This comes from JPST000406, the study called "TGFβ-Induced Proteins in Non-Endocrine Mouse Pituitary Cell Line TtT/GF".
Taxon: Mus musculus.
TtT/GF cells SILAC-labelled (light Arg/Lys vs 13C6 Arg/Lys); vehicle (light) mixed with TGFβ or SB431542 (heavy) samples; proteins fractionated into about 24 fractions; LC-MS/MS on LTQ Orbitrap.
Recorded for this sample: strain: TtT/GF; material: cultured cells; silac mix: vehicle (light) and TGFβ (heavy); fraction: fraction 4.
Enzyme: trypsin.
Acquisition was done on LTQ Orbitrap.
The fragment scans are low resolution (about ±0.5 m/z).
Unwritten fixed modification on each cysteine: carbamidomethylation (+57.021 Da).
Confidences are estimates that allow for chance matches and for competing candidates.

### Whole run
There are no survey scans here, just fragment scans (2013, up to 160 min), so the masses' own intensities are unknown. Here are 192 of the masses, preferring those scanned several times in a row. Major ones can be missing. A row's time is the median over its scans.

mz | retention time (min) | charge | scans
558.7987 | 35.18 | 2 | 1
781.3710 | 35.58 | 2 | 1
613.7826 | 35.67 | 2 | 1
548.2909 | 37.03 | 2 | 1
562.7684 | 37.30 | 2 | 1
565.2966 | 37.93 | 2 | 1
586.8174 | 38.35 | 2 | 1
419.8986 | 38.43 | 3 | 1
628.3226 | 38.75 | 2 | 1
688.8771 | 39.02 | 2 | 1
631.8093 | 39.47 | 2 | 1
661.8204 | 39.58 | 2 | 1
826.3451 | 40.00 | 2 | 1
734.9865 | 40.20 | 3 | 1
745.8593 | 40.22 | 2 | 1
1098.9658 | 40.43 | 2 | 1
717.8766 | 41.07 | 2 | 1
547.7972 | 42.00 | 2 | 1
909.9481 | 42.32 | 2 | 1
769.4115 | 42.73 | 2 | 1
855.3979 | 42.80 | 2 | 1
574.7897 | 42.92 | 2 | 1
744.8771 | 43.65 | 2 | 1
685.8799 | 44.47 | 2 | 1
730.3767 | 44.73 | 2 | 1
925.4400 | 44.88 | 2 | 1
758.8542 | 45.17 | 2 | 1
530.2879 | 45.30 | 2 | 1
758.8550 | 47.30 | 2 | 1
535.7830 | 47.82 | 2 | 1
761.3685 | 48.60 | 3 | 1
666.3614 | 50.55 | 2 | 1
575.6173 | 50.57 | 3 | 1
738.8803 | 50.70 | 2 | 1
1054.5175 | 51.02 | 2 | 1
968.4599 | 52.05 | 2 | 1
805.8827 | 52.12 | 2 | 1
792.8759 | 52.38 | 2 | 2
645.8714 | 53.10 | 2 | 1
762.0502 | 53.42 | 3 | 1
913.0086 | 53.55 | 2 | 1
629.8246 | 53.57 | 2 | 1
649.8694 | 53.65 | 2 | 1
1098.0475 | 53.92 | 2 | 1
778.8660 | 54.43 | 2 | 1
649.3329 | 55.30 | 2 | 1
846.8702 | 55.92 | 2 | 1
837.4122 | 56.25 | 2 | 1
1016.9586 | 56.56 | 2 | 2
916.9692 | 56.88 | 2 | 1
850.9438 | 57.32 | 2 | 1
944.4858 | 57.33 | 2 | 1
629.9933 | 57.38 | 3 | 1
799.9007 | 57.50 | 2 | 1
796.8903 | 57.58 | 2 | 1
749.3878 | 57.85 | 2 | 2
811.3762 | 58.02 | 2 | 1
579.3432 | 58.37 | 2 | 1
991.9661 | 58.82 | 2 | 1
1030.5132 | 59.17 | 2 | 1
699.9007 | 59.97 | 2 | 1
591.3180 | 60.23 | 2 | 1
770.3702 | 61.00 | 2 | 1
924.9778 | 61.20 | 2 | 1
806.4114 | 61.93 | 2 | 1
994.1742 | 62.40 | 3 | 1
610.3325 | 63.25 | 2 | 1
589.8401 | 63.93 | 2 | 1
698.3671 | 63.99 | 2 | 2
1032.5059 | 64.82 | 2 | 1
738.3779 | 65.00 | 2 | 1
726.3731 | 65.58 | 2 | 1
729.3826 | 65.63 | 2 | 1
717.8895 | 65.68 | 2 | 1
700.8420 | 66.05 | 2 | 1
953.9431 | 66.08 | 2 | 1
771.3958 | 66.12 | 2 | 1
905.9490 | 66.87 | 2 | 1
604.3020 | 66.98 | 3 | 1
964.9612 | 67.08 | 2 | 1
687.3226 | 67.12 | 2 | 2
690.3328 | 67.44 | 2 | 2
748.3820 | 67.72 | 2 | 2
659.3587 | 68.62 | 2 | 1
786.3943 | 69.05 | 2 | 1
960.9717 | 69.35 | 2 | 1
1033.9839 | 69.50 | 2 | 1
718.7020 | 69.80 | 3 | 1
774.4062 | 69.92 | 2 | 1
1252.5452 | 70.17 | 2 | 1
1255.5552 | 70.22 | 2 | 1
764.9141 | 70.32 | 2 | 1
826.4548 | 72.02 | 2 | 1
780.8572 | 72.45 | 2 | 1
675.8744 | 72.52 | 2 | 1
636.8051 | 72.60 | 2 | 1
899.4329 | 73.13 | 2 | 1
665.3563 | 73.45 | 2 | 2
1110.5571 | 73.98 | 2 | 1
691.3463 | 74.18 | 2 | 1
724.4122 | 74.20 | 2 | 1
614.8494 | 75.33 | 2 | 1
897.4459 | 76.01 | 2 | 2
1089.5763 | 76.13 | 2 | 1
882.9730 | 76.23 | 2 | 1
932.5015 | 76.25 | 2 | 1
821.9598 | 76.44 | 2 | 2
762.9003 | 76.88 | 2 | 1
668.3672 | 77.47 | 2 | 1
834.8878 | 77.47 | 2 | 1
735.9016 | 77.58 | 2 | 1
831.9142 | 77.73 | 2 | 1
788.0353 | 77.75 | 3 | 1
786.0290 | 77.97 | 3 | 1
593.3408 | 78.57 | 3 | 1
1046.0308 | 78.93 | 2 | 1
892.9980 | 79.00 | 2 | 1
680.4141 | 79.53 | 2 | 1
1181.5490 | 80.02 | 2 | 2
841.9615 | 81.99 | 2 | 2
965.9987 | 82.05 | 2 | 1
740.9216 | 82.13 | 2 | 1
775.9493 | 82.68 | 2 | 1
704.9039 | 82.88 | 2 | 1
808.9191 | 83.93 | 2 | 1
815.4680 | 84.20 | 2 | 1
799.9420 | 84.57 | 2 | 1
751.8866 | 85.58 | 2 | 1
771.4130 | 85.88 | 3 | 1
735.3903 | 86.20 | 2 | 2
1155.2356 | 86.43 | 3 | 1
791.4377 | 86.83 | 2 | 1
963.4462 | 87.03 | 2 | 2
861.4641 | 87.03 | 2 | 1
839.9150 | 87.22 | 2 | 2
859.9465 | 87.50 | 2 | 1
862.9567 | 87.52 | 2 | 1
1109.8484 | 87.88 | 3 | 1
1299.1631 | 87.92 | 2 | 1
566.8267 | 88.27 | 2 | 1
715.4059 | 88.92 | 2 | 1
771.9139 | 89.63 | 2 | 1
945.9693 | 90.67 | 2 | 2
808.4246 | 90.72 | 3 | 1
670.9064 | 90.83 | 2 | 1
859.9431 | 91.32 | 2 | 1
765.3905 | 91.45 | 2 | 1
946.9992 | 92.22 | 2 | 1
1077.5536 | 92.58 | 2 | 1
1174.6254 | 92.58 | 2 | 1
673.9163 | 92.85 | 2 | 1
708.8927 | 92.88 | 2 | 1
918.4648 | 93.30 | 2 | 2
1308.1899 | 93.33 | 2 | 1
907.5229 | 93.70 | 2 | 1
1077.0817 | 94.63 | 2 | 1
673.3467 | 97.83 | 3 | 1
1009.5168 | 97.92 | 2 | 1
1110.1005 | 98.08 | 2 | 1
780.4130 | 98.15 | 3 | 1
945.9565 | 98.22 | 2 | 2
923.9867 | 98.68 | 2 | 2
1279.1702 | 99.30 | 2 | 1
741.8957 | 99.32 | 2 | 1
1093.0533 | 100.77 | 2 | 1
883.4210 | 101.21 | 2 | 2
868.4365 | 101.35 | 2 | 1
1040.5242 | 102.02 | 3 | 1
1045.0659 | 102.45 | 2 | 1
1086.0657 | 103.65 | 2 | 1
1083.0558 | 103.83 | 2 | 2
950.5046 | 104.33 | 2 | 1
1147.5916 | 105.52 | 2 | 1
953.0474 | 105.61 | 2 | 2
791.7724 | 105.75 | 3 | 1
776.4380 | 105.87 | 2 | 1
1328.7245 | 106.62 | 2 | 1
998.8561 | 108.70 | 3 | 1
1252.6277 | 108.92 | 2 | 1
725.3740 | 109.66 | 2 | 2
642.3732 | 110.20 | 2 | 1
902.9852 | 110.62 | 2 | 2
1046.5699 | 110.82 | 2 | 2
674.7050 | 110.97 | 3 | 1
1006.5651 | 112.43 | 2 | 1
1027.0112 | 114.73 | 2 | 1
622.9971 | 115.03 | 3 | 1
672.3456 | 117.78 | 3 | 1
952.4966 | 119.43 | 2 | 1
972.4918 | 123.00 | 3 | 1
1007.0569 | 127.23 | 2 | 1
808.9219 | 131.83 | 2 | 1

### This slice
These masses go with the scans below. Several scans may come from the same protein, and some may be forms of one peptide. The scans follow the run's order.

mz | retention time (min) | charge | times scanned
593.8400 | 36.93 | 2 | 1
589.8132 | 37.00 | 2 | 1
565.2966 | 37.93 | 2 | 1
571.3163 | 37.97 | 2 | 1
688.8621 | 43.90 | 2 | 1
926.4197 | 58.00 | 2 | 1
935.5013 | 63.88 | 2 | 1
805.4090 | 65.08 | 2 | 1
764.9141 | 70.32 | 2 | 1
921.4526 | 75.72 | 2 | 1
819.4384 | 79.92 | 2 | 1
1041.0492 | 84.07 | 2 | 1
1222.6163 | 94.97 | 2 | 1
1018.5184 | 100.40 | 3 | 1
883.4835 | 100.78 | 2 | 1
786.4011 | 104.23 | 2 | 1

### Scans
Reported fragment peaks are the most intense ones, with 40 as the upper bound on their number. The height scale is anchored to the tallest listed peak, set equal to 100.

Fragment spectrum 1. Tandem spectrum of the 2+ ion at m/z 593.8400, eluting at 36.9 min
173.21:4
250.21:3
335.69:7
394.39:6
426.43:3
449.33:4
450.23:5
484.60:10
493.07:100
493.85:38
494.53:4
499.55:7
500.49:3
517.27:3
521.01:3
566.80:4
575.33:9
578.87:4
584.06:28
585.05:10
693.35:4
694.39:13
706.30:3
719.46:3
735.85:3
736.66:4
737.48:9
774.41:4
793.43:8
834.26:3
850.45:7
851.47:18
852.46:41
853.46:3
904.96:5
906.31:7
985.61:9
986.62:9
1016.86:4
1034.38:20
Fragment matches: 394.39 (y3 +LQK(+6.02)), 493.07 (y4 +V), 737.48 (y6 +ED), 852.46 (y7 +D), 450.23 (b4), 694.39 (b6 +ED), 793.43 (b7 +V), 906.31 (b8 +L), 1034.38 (b9 +Q), 719.46 (y6-H2O), 173.21 (a2), 853.46 (y7 M+1)
Leading candidate: SLK(+6.02)DEDVLQK(+6.02)
Match confidence: 99%

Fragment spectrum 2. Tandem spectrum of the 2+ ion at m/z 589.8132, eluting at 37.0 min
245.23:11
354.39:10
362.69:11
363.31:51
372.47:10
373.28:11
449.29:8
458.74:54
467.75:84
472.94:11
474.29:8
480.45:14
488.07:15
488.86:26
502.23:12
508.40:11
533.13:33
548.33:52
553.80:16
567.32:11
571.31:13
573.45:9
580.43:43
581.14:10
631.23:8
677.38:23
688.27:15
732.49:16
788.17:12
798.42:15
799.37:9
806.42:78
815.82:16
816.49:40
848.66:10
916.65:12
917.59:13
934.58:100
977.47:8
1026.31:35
Fragment matches: 363.31 (y3 +PLK(+6.02)), 548.33 (y5 +GQ), 677.38 (y6 +E), 806.42 (y7 +E), 934.58 (y8 +Q), 467.75 (y8++), 533.13 (y9++ +M), 245.23 (b2 +IM), 373.28 (b3 +Q), 502.23 (b4 +E), 631.23 (b5 +E), 688.27 (b6 +G), 816.49 (b7 +Q), 798.42 (b7-H2O), 474.29 (y4-NH3 or a4), 580.43 (precursor-H2O++)
Leading candidate: IMQEEGQPLK(+6.02)
Match confidence: 99%

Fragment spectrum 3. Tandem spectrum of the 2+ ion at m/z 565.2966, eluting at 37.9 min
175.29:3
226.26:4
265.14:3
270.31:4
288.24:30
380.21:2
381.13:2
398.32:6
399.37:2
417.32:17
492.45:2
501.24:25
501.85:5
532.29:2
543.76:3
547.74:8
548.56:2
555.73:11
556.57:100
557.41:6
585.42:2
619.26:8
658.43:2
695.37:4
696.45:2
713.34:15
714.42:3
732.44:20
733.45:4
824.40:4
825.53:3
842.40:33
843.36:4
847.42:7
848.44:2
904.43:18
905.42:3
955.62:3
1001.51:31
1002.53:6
Fragment matches: 175.29 (y1 +R), 288.24 (y2 +L), 417.32 (y3 +E), 532.29 (y4 +D), 619.26 (y5 +S), 732.44 (y6 +L), 847.42 (y7 +D), 904.43 (y8 +G), 1001.51 (y9 +P), 501.24 (y9++), 226.26 (b2 +KP), 398.32 (b4 +GD), 713.34 (b7 +LSD), 842.40 (b8 +E), 955.62 (b9 +L), 270.31 (y2-H2O), 265.14 (b3-H2O), 380.21 (b4-H2O), 695.37 (b7-H2O), 824.40 (b8-H2O), 556.57 (precursor-H2O++), 733.45 (y6 M+1), 843.36 (b8 M+1), 848.44 (y7 M+1), 905.42 (y8 M+1), 1002.53 (y9 M+1)
Leading candidate: KPGDLSDELR
Match confidence: 99%

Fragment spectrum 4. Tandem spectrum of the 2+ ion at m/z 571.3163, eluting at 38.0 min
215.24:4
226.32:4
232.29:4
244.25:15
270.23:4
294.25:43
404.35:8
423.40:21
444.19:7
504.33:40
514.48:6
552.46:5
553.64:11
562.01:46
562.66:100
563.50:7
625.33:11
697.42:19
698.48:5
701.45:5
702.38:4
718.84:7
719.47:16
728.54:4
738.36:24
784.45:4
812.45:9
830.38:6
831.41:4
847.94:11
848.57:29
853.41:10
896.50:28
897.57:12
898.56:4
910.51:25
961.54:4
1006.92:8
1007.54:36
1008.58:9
Fragment matches: 294.25 (y2 +LR(+6.02)), 423.40 (y3 +E), 625.33 (y5 +SD), 738.36 (y6 +L), 853.41 (y7 +D), 910.51 (y8 +G), 1007.54 (y9 +P), 504.33 (y9++), 232.29 (b2 +K(+6.02)P), 404.35 (b4 +GD), 719.47 (b7 +LSD), 848.57 (b8 +E), 961.54 (b9 +L), 215.24 (b2-NH3), 701.45 (b7-H2O), 830.38 (b8-H2O), 562.66 (precursor-H2O++), 1008.58 (y9 M+1)
Leading candidate: K(+6.02)PGDLSDELR(+6.02)
Match confidence: 99%

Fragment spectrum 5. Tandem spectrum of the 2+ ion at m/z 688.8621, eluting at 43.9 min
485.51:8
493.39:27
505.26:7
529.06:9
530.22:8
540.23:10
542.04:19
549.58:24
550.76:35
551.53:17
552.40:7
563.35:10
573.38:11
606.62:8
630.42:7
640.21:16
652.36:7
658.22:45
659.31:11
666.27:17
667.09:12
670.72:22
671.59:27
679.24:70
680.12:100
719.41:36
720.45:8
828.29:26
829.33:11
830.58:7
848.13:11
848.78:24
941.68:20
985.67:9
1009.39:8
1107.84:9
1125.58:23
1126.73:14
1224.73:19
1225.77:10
Fragment matches: 549.58 (y5), 719.41 (y7 +GL), 848.78 (y8 +E), 985.67 (y9 +H), 493.39 (y9++), 550.76 (y10++ +D), 529.06 (b4), 658.22 (b5 +E), 828.29 (b7 +GL), 1125.58 (b10 +PTV), 563.35 (b10++), 1224.73 (b11 +V), 830.58 (y8-H2O), 606.62 (y11-H2O++), 640.21 (b5-H2O), 1009.39 (b9-NH3), 630.42 (a5), 680.12 (precursor-H2O++), 659.31 (b5 M+1), 720.45 (y7 M+1), 829.33 (b7 M+1), 1126.73 (b10 M+1), 1225.77 (b11 M+1)
Leading candidate: FEDHEGLPTVVK(+6.02)
Match confidence: 99%

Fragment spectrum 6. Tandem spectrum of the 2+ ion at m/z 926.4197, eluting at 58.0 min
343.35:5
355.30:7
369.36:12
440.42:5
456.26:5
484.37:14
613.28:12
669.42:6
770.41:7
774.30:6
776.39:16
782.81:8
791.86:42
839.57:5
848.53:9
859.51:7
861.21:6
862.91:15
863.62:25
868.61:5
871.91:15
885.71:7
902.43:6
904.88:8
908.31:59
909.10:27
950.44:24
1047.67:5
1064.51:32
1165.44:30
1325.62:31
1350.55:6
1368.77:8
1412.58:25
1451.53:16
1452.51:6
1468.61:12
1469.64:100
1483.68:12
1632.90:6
Fragment matches: 369.36 (y3 +MGR(+6.02)), 484.37 (y4 +D), 613.28 (y5 +E), 776.39 (y6 +Y), 950.44 (y8 +SS), 1064.51 (y9 +N), 1165.44 (y10 +T), 1325.62 (y11 +C), 1412.58 (y12 +S), 1469.64 (y13 +G), 791.86 (y14++ +I), 848.53 (y15++ +L), 440.42 (b5), 902.43 (b9), 1368.77 (b13), 1483.68 (b14 +D), 1451.53 (y13-H2O), 782.81 (y14-H2O++), 839.57 (y15-H2O++), 669.42 (b7-H2O), 770.41 (b8-H2O), 1350.55 (b13-H2O), 355.30 (a4)
Leading candidate: VGLIGSCTNSSYEDMGR(+6.02)
Match confidence: 99%

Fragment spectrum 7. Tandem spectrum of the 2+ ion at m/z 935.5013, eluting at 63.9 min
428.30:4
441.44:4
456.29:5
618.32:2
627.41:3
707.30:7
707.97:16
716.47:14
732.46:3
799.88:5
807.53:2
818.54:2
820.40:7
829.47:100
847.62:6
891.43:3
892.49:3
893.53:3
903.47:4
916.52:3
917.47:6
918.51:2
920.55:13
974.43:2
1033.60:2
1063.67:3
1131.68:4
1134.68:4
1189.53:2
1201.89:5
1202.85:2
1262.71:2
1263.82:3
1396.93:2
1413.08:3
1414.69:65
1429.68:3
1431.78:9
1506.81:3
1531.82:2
Fragment matches: 1063.67 (y10), 1263.82 (y12 +SL), 1506.81 (y15 +GAD), 807.53 (b8), 920.55 (b9 +I), 1189.53 (b12 +GPD), 1531.82 (b15 +TQI), 1431.78 (y14-H2O), 716.47 (y14-H2O++), 1262.71 (a13)
Leading candidate: HLIGADSLIGPDTQIGEK(+6.02)
Match confidence: 75%

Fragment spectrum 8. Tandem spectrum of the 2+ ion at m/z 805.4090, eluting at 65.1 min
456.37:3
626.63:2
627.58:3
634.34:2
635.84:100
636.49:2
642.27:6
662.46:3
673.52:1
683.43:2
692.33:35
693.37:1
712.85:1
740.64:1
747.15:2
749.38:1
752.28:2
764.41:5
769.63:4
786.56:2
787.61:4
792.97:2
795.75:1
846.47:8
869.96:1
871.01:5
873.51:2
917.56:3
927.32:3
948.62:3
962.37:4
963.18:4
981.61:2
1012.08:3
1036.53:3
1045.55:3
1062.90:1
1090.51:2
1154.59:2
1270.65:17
Fragment matches: 456.37 (y3 +CDR(+6.02)), 642.27 (y5 +GE), 846.47 (y7 +GF), 917.56 (y8 +A), 1045.55 (y9 +Q), 1270.65 (y11 +PQ), 635.84 (y11++), 692.33 (y12++ +L), 764.41 (b7), 683.43 (y12-H2O++)
Leading candidate: LLLPQQAGFGECDR(+6.02)
Match confidence: 99%

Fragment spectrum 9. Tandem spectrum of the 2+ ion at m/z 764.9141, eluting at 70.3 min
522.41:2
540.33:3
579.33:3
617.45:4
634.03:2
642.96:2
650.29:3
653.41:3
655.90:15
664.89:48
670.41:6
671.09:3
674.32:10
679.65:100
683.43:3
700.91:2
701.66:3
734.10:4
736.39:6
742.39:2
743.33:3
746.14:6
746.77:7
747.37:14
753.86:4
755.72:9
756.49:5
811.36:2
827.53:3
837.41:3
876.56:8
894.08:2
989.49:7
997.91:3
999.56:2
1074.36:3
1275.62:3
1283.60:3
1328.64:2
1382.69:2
Fragment matches: 617.45 (y5), 674.32 (y6 +G), 876.56 (y8 +TT), 989.49 (y9 +L), 1328.64 (y12 +PEL), 664.89 (y12++), 540.33 (b5), 653.41 (b6 +L), 999.56 (b10), 1275.62 (b12 +FE), 655.90 (y12-H2O++), 522.41 (b5-H2O), 736.39 (b7-H2O), 837.41 (b8-H2O), 827.53 (a8), 755.72 (precursor-H2O++)
Leading candidate: LSPELLTTGSFETK(+6.02)
Match confidence: 99%

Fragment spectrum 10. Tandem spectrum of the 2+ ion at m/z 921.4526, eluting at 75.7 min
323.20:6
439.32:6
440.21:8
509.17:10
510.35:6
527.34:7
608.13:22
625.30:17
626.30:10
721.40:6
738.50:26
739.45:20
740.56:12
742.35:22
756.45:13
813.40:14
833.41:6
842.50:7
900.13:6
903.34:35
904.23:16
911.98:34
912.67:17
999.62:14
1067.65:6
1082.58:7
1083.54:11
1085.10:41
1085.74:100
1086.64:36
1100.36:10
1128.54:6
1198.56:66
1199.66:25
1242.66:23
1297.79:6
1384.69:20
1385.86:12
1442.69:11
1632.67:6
Fragment matches: 527.34 (y5), 742.35 (y7 +SQ), 813.40 (y8 +A), 999.62 (y9 +W), 1128.54 (y10 +E), 1242.66 (y11 +N), 1442.69 (y13 +SI), 842.50 (y15++ +LQ), 1100.36 (b10), 1632.67 (b15), 509.17 (y5-H2O), 833.41 (y15-H2O++), 1082.58 (b10-H2O), 1083.54 (b10-NH3), 1297.79 (b12-H2O), 911.98 (precursor-H2O++)
Leading candidate: SALQSINEWASQTTDGK(+6.02)
Match confidence: 99%

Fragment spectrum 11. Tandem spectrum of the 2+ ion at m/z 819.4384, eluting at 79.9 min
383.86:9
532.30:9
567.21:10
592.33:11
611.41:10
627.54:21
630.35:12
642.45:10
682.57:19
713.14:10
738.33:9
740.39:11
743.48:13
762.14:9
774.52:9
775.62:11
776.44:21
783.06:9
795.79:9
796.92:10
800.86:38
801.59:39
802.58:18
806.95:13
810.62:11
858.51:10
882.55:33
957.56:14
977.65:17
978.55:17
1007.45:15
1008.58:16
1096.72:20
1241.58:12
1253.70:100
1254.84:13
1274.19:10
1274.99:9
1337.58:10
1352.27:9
Fragment matches: 682.57 (y5), 882.55 (y7 +SL), 1096.72 (y9 +TL), 977.65 (y8-H2O), 978.55 (y8-NH3), 738.33 (b8-H2O), 810.62 (precursor-H2O++)
Leading candidate: GEVAGQTLSLMEQLR(+6.02)
Match confidence: 55%

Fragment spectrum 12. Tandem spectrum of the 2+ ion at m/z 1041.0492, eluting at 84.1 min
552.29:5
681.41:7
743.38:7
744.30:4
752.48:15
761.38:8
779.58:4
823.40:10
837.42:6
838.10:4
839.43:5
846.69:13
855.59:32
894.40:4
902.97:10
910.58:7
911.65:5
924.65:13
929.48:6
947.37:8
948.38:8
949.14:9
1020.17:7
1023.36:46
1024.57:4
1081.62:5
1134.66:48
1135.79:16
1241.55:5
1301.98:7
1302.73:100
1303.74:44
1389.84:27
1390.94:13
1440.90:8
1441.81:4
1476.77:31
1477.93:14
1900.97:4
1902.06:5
Fragment matches: 552.29 (y4), 681.41 (y5 +E), 752.48 (y6 +A), 823.40 (y7 +A), 924.65 (y8 +T), 1134.66 (y10 +PL), 1302.73 (y12 +PA), 1389.84 (y13 +S), 1476.77 (y14 +S), 846.69 (y16++ +SQ), 902.97 (y17++ +L), 779.58 (b7), 947.37 (b9 +PA), 837.42 (y16-H2O++), 761.38 (b7-H2O), 929.48 (b9-H2O), 1241.55 (b12-NH3), 1135.79 (y10 M+1), 1303.74 (y12 M+1), 1390.94 (y13 M+1), 1477.93 (y14 M+1)
Leading candidate: YLLSQSSPAPLTAAEEELR(+6.02)
Match confidence: 99%

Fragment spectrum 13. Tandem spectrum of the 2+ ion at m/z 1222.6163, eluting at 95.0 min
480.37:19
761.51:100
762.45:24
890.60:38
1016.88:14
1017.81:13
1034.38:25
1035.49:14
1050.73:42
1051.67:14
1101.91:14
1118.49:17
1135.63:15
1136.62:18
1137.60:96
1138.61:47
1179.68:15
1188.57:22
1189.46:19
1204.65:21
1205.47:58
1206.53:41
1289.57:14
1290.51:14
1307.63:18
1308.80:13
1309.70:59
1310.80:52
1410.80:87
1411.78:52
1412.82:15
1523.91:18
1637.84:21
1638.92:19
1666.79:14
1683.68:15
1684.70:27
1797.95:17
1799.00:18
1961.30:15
Fragment matches: 480.37 (y4), 761.51 (y7 +PLA), 890.60 (y8 +E), 1050.73 (y9 +C), 1137.60 (y10 +S), 1309.70 (y12 +AT), 1410.80 (y13 +T), 1523.91 (y14 +L), 1637.84 (y15 +N), 1797.95 (y16 +C), 1101.91 (y19++ +LEY), 1034.38 (b8), 1135.63 (b9 +T), 1307.63 (b11 +AT), 1683.68 (b14 +SCE), 1118.49 (b9-NH3), 1188.57 (b10-H2O), 1289.57 (b11-H2O), 1666.79 (b14-NH3), 1035.49 (b8 M+1), 1051.67 (y9 M+1), 1138.61 (y10 M+1), 1189.46 (b10-H2O M+1), 1308.80 (b11 M+1), 1310.80 (y12 M+1), 1411.78 (y13 M+1), 1638.92 (y15 M+1), 1799.00 (y16 M+1)
Leading candidate: LQLEYCNLTATSCEPLASVLR(+6.02)
Match confidence: 99%

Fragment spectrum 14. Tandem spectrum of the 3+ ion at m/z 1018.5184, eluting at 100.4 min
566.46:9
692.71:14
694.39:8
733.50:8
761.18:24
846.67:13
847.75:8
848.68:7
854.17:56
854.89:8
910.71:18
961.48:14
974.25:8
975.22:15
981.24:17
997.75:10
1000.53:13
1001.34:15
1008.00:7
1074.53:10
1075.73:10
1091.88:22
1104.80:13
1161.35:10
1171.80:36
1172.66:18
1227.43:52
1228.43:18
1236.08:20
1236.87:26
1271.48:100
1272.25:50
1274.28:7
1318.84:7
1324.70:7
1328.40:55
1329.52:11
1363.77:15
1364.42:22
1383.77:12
Fragment matches: 733.50 (y6), 846.67 (y7 +L), 961.48 (y8 +D), 1074.53 (y9 +L), 1383.77 (y12 +PPD), 692.71 (y12++), 761.18 (y13++ +H), 854.17 (y15++ +GE), 910.71 (y16++ +L), 1091.88 (y19++ +FSQ), 1171.80 (y20++ +C), 1236.08 (y21++ +Q), 1271.48 (y22++ +A), 1104.80 (b21++), 1161.35 (b22++ +L), 1274.28 (b24++ +PE), 1318.84 (y23-H2O++), 566.46 (b7-H2O), 847.75 (y7 M+1)
Leading candidate: LGGTALAQCFSQLGEHPPDLDLPENLVR(+6.02)
Match confidence: 99%

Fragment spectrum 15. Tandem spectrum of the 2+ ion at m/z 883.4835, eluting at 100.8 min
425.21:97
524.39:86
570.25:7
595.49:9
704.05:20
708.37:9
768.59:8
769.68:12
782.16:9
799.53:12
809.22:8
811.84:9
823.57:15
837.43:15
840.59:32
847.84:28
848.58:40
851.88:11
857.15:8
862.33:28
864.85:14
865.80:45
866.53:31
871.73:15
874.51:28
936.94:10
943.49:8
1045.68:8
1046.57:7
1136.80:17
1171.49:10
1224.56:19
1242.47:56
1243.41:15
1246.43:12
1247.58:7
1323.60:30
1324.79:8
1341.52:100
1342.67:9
Fragment matches: 425.21 (y3 +PFR(+6.02)), 524.39 (y4 +V), 595.49 (y5 +A), 708.37 (y6 +L), 823.57 (y7 +D), 1136.80 (y10 +AEL), 943.49 (b8), 1171.49 (b10 +DL), 1242.47 (b11 +A), 1341.52 (b12 +V), 1224.56 (b11-H2O), 1323.60 (b12-H2O), 874.51 (precursor-H2O++), 1243.41 (b11 M+1), 1324.79 (b12-H2O M+1), 1342.67 (b12 M+1)
Leading candidate: WTQTLAELDLAVPFR(+6.02)
Match confidence: 99%

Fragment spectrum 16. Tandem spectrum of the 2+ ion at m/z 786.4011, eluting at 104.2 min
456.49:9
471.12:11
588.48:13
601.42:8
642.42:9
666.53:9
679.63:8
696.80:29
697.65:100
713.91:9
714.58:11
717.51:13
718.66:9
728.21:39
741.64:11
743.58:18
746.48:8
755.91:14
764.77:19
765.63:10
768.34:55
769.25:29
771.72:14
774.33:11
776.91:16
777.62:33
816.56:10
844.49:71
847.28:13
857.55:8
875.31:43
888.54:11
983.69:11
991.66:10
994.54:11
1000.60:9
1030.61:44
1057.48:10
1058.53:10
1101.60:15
Fragment matches: 456.49 (y4), 697.65 (y7 +PGS), 844.49 (y8 +F), 1030.61 (y9 +W), 1101.60 (y10 +A), 471.12 (b4), 728.21 (b6 +AW), 875.31 (b7 +F), 857.55 (b7-H2O), 777.62 (precursor-H2O++)
Leading candidate: LDLEAWFPGSGAFR(+6.02)
Match confidence: 90%

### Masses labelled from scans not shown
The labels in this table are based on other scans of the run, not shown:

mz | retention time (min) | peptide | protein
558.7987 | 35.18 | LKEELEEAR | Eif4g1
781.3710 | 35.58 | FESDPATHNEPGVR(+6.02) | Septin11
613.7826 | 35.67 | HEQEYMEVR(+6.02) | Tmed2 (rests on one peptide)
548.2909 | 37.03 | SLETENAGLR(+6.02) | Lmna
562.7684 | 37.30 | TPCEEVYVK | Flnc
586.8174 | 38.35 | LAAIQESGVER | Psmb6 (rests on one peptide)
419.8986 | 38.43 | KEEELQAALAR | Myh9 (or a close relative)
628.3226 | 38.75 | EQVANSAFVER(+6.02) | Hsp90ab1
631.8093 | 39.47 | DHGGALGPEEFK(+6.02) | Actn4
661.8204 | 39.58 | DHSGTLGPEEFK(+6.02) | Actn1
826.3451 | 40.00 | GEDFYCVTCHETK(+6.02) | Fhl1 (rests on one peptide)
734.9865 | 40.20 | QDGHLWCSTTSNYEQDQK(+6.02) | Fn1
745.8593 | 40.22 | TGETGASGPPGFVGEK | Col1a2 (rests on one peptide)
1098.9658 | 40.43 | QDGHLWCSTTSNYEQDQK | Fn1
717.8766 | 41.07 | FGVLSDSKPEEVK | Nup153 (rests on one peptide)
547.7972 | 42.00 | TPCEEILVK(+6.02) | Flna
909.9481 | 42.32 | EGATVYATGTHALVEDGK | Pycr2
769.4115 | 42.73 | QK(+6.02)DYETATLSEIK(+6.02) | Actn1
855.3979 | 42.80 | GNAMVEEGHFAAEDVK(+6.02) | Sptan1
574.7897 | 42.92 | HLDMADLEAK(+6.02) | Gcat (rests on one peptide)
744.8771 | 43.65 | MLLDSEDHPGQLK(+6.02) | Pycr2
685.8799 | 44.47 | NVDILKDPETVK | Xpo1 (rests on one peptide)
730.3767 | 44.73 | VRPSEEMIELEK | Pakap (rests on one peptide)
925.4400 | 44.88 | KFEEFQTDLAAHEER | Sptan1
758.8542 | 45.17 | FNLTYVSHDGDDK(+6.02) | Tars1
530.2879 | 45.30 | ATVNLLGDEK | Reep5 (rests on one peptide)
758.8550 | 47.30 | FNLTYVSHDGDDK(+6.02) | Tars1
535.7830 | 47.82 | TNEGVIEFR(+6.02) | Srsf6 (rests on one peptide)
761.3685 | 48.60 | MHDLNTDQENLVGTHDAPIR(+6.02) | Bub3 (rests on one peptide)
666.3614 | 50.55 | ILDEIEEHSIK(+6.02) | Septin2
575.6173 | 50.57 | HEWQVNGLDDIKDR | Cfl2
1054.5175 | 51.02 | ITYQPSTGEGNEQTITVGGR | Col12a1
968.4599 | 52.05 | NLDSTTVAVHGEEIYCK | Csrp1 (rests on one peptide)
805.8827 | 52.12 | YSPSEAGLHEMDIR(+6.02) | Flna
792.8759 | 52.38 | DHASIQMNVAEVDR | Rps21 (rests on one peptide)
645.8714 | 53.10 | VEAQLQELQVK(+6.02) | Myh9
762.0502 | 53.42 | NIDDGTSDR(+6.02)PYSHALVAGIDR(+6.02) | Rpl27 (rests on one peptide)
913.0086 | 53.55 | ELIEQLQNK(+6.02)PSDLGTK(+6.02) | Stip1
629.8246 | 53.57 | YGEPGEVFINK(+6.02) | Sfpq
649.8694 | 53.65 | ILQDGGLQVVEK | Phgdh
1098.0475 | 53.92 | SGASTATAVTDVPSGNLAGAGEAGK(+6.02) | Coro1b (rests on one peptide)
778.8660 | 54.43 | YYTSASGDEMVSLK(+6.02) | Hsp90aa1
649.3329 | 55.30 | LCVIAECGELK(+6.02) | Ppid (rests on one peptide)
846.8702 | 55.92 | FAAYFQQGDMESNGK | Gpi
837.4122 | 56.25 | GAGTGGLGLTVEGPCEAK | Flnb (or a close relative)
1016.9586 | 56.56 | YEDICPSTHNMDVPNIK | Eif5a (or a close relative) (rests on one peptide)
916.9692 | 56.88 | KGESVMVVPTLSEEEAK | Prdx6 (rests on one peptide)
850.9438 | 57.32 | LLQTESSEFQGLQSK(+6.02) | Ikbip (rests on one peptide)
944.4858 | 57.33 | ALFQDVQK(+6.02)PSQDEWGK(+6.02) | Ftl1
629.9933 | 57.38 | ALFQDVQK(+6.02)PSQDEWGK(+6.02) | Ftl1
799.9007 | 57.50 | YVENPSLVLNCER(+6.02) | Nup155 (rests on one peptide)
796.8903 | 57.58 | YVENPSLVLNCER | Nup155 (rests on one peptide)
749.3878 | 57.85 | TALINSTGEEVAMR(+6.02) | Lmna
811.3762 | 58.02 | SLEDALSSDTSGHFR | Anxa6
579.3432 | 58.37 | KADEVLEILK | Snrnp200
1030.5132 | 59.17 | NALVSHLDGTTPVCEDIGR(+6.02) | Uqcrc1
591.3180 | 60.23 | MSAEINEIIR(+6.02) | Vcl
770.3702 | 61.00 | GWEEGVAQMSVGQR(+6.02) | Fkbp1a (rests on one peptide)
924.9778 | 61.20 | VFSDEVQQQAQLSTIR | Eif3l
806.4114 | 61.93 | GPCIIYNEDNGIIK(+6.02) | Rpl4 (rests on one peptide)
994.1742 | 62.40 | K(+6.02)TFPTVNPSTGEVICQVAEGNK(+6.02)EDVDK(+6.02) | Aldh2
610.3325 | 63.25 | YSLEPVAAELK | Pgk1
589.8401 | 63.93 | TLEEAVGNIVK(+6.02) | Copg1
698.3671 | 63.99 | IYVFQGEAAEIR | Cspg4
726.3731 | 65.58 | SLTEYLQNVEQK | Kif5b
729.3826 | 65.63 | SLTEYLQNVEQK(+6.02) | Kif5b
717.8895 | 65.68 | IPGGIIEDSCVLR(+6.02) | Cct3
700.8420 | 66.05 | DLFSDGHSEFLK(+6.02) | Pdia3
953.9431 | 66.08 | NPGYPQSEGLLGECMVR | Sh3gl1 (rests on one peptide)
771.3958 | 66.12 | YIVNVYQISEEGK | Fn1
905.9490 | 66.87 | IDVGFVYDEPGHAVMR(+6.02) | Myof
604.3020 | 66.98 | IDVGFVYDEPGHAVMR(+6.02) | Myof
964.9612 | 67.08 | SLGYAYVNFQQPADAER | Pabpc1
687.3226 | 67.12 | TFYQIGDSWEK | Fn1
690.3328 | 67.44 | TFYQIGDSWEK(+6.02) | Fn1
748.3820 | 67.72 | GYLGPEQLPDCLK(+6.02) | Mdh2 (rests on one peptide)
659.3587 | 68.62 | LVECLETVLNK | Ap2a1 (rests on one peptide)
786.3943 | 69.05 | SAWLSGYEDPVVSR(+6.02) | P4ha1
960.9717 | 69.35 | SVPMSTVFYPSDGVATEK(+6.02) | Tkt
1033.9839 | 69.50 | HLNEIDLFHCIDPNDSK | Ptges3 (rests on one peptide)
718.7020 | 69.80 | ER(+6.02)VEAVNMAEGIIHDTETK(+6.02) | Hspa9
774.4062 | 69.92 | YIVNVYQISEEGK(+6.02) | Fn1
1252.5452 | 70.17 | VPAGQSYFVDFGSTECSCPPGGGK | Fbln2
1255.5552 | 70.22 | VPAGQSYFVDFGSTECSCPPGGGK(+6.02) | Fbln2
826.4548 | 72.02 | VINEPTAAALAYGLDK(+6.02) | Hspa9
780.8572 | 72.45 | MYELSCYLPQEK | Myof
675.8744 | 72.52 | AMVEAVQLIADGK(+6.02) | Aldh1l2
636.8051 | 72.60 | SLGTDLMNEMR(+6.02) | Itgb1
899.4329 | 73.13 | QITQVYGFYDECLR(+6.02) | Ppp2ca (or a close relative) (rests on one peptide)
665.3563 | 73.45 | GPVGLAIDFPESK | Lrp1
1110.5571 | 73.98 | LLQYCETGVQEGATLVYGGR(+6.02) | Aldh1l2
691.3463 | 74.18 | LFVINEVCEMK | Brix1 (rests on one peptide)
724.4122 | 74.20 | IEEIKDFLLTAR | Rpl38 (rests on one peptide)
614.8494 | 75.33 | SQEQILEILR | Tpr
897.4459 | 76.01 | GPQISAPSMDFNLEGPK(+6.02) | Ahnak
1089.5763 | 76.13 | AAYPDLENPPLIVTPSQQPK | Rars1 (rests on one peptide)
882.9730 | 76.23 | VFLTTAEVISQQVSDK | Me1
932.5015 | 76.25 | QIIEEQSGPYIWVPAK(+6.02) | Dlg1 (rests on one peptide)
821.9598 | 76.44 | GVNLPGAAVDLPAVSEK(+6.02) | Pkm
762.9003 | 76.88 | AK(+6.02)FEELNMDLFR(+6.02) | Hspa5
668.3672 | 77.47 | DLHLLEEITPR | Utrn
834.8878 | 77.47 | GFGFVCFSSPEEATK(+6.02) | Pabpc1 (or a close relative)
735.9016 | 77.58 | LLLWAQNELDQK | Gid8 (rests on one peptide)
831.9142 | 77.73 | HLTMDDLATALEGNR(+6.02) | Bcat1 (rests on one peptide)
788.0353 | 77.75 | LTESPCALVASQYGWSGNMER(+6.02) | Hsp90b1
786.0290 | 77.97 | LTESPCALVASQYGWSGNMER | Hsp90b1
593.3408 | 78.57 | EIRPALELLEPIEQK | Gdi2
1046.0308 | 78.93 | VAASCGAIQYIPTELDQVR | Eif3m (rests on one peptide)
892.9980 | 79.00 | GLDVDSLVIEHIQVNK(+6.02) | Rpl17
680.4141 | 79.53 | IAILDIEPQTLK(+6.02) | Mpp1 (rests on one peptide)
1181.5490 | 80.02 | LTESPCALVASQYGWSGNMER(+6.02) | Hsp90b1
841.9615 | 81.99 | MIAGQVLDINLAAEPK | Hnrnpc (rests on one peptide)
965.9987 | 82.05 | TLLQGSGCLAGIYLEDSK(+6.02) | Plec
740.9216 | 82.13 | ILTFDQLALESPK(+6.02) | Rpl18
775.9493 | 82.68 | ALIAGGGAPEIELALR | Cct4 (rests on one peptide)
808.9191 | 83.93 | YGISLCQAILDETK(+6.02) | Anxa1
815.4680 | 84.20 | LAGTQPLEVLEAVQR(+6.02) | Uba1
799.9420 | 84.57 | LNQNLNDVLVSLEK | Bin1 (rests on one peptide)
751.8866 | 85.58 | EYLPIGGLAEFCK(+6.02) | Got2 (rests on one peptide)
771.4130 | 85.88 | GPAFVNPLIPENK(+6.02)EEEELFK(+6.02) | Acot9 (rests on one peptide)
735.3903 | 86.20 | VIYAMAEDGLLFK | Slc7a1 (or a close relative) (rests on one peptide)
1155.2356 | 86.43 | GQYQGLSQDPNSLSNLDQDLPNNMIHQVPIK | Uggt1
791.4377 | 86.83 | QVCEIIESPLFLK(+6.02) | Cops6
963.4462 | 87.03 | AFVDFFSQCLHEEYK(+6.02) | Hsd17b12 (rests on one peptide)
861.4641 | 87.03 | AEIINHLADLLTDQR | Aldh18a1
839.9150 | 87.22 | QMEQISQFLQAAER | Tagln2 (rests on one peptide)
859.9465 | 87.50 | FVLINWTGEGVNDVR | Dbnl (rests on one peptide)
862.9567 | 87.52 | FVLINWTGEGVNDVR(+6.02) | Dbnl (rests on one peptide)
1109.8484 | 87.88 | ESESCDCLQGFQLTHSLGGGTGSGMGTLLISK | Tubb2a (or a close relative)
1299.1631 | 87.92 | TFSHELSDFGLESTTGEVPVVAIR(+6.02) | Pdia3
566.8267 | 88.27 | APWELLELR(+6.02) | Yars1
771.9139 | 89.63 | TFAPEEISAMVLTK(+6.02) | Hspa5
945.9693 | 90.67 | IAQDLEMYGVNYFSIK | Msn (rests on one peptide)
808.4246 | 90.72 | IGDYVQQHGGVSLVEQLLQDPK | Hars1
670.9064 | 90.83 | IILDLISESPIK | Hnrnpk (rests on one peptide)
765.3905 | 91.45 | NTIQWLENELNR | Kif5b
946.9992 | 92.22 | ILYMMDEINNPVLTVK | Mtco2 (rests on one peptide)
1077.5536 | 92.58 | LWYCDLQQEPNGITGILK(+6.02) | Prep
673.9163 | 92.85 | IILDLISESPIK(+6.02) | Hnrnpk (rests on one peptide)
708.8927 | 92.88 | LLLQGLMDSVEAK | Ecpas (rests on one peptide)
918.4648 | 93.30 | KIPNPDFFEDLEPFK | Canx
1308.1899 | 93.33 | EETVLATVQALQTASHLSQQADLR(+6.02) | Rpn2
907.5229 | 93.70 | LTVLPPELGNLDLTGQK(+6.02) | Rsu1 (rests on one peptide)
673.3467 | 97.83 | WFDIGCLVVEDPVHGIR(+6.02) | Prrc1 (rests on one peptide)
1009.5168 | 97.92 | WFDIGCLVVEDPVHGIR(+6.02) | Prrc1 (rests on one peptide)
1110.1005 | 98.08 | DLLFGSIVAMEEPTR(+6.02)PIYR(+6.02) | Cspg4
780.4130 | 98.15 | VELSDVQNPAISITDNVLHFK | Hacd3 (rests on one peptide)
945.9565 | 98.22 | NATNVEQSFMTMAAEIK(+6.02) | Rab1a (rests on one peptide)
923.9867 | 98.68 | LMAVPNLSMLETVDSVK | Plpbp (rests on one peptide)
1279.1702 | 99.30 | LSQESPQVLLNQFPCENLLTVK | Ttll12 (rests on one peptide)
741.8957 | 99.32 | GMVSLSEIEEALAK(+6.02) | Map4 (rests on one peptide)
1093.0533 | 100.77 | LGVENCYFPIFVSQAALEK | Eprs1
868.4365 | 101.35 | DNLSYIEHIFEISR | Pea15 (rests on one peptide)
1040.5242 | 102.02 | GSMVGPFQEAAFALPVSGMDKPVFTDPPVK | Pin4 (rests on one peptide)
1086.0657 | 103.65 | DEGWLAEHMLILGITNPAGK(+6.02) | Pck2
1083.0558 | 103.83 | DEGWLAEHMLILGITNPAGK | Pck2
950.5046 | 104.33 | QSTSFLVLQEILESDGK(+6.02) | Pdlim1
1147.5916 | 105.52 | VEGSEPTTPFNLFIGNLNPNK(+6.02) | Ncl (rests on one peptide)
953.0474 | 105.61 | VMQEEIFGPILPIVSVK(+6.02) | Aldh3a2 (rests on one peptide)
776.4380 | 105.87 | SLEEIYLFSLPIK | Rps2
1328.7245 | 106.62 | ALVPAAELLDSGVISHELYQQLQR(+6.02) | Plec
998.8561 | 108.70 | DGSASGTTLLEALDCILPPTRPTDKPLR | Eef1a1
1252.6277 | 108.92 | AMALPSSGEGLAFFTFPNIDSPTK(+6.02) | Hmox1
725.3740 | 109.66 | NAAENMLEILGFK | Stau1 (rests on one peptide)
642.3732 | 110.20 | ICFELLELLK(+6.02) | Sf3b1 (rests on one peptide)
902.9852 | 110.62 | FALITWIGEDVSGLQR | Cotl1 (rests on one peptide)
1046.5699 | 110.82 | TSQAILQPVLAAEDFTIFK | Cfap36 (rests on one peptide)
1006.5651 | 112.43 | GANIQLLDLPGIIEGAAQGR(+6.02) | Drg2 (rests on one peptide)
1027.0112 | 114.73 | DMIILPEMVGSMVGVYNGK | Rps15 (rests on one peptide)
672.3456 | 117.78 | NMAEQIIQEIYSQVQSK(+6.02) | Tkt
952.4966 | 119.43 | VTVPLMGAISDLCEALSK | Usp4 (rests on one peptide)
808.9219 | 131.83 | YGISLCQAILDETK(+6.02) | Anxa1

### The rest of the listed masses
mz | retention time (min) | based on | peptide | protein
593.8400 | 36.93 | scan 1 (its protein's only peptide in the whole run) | SLK(+6.02)DEDVLQK(+6.02) | Tecr (rests on one peptide)
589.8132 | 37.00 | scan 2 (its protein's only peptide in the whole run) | IMQEEGQPLK(+6.02) | Ccdc47 (rests on one peptide)
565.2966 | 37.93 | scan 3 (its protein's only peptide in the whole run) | KPGDLSDELR | Sf3b2 (rests on one peptide)
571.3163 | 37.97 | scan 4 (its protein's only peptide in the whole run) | K(+6.02)PGDLSDELR(+6.02) | Sf3b2 (rests on one peptide)
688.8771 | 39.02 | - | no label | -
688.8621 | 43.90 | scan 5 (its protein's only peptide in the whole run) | FEDHEGLPTVVK(+6.02) | Cars1 (rests on one peptide)
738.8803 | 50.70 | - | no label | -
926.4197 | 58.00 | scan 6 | VGLIGSCTNSSYEDMGR(+6.02) | Aco2
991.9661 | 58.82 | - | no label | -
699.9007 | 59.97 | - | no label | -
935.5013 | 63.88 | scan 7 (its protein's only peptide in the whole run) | HLIGADSLIGPDTQIGEK(+6.02) (uncertain) | Eif2b3, if the peptide is right (rests on one peptide)
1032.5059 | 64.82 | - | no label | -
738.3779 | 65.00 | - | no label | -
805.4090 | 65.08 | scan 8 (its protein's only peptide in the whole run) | LLLPQQAGFGECDR(+6.02) | Endod1 (rests on one peptide)
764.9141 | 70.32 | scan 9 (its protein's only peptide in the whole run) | LSPELLTTGSFETK(+6.02) | Hk2 (rests on one peptide)
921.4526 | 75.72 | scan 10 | SALQSINEWASQTTDGK(+6.02) | Serpinh1
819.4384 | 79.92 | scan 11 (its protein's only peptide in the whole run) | GEVAGQTLSLMEQLR(+6.02) (uncertain) | Qars1, if the peptide is right (rests on one peptide)
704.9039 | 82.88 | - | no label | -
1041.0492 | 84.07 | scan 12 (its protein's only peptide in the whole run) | YLLSQSSPAPLTAAEEELR(+6.02) | Twf1 (rests on one peptide)
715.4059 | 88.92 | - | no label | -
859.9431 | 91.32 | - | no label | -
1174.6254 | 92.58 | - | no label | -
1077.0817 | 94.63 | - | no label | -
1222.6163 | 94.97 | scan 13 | LQLEYCNLTATSCEPLASVLR(+6.02) | Rnh1
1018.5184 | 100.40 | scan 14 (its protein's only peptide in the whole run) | LGGTALAQCFSQLGEHPPDLDLPENLVR(+6.02) | Pfas (rests on one peptide)
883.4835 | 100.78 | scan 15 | WTQTLAELDLAVPFR(+6.02) | Nudc
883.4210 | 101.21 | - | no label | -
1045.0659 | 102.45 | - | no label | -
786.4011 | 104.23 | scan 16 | LDLEAWFPGSGAFR(+6.02) | Sars1
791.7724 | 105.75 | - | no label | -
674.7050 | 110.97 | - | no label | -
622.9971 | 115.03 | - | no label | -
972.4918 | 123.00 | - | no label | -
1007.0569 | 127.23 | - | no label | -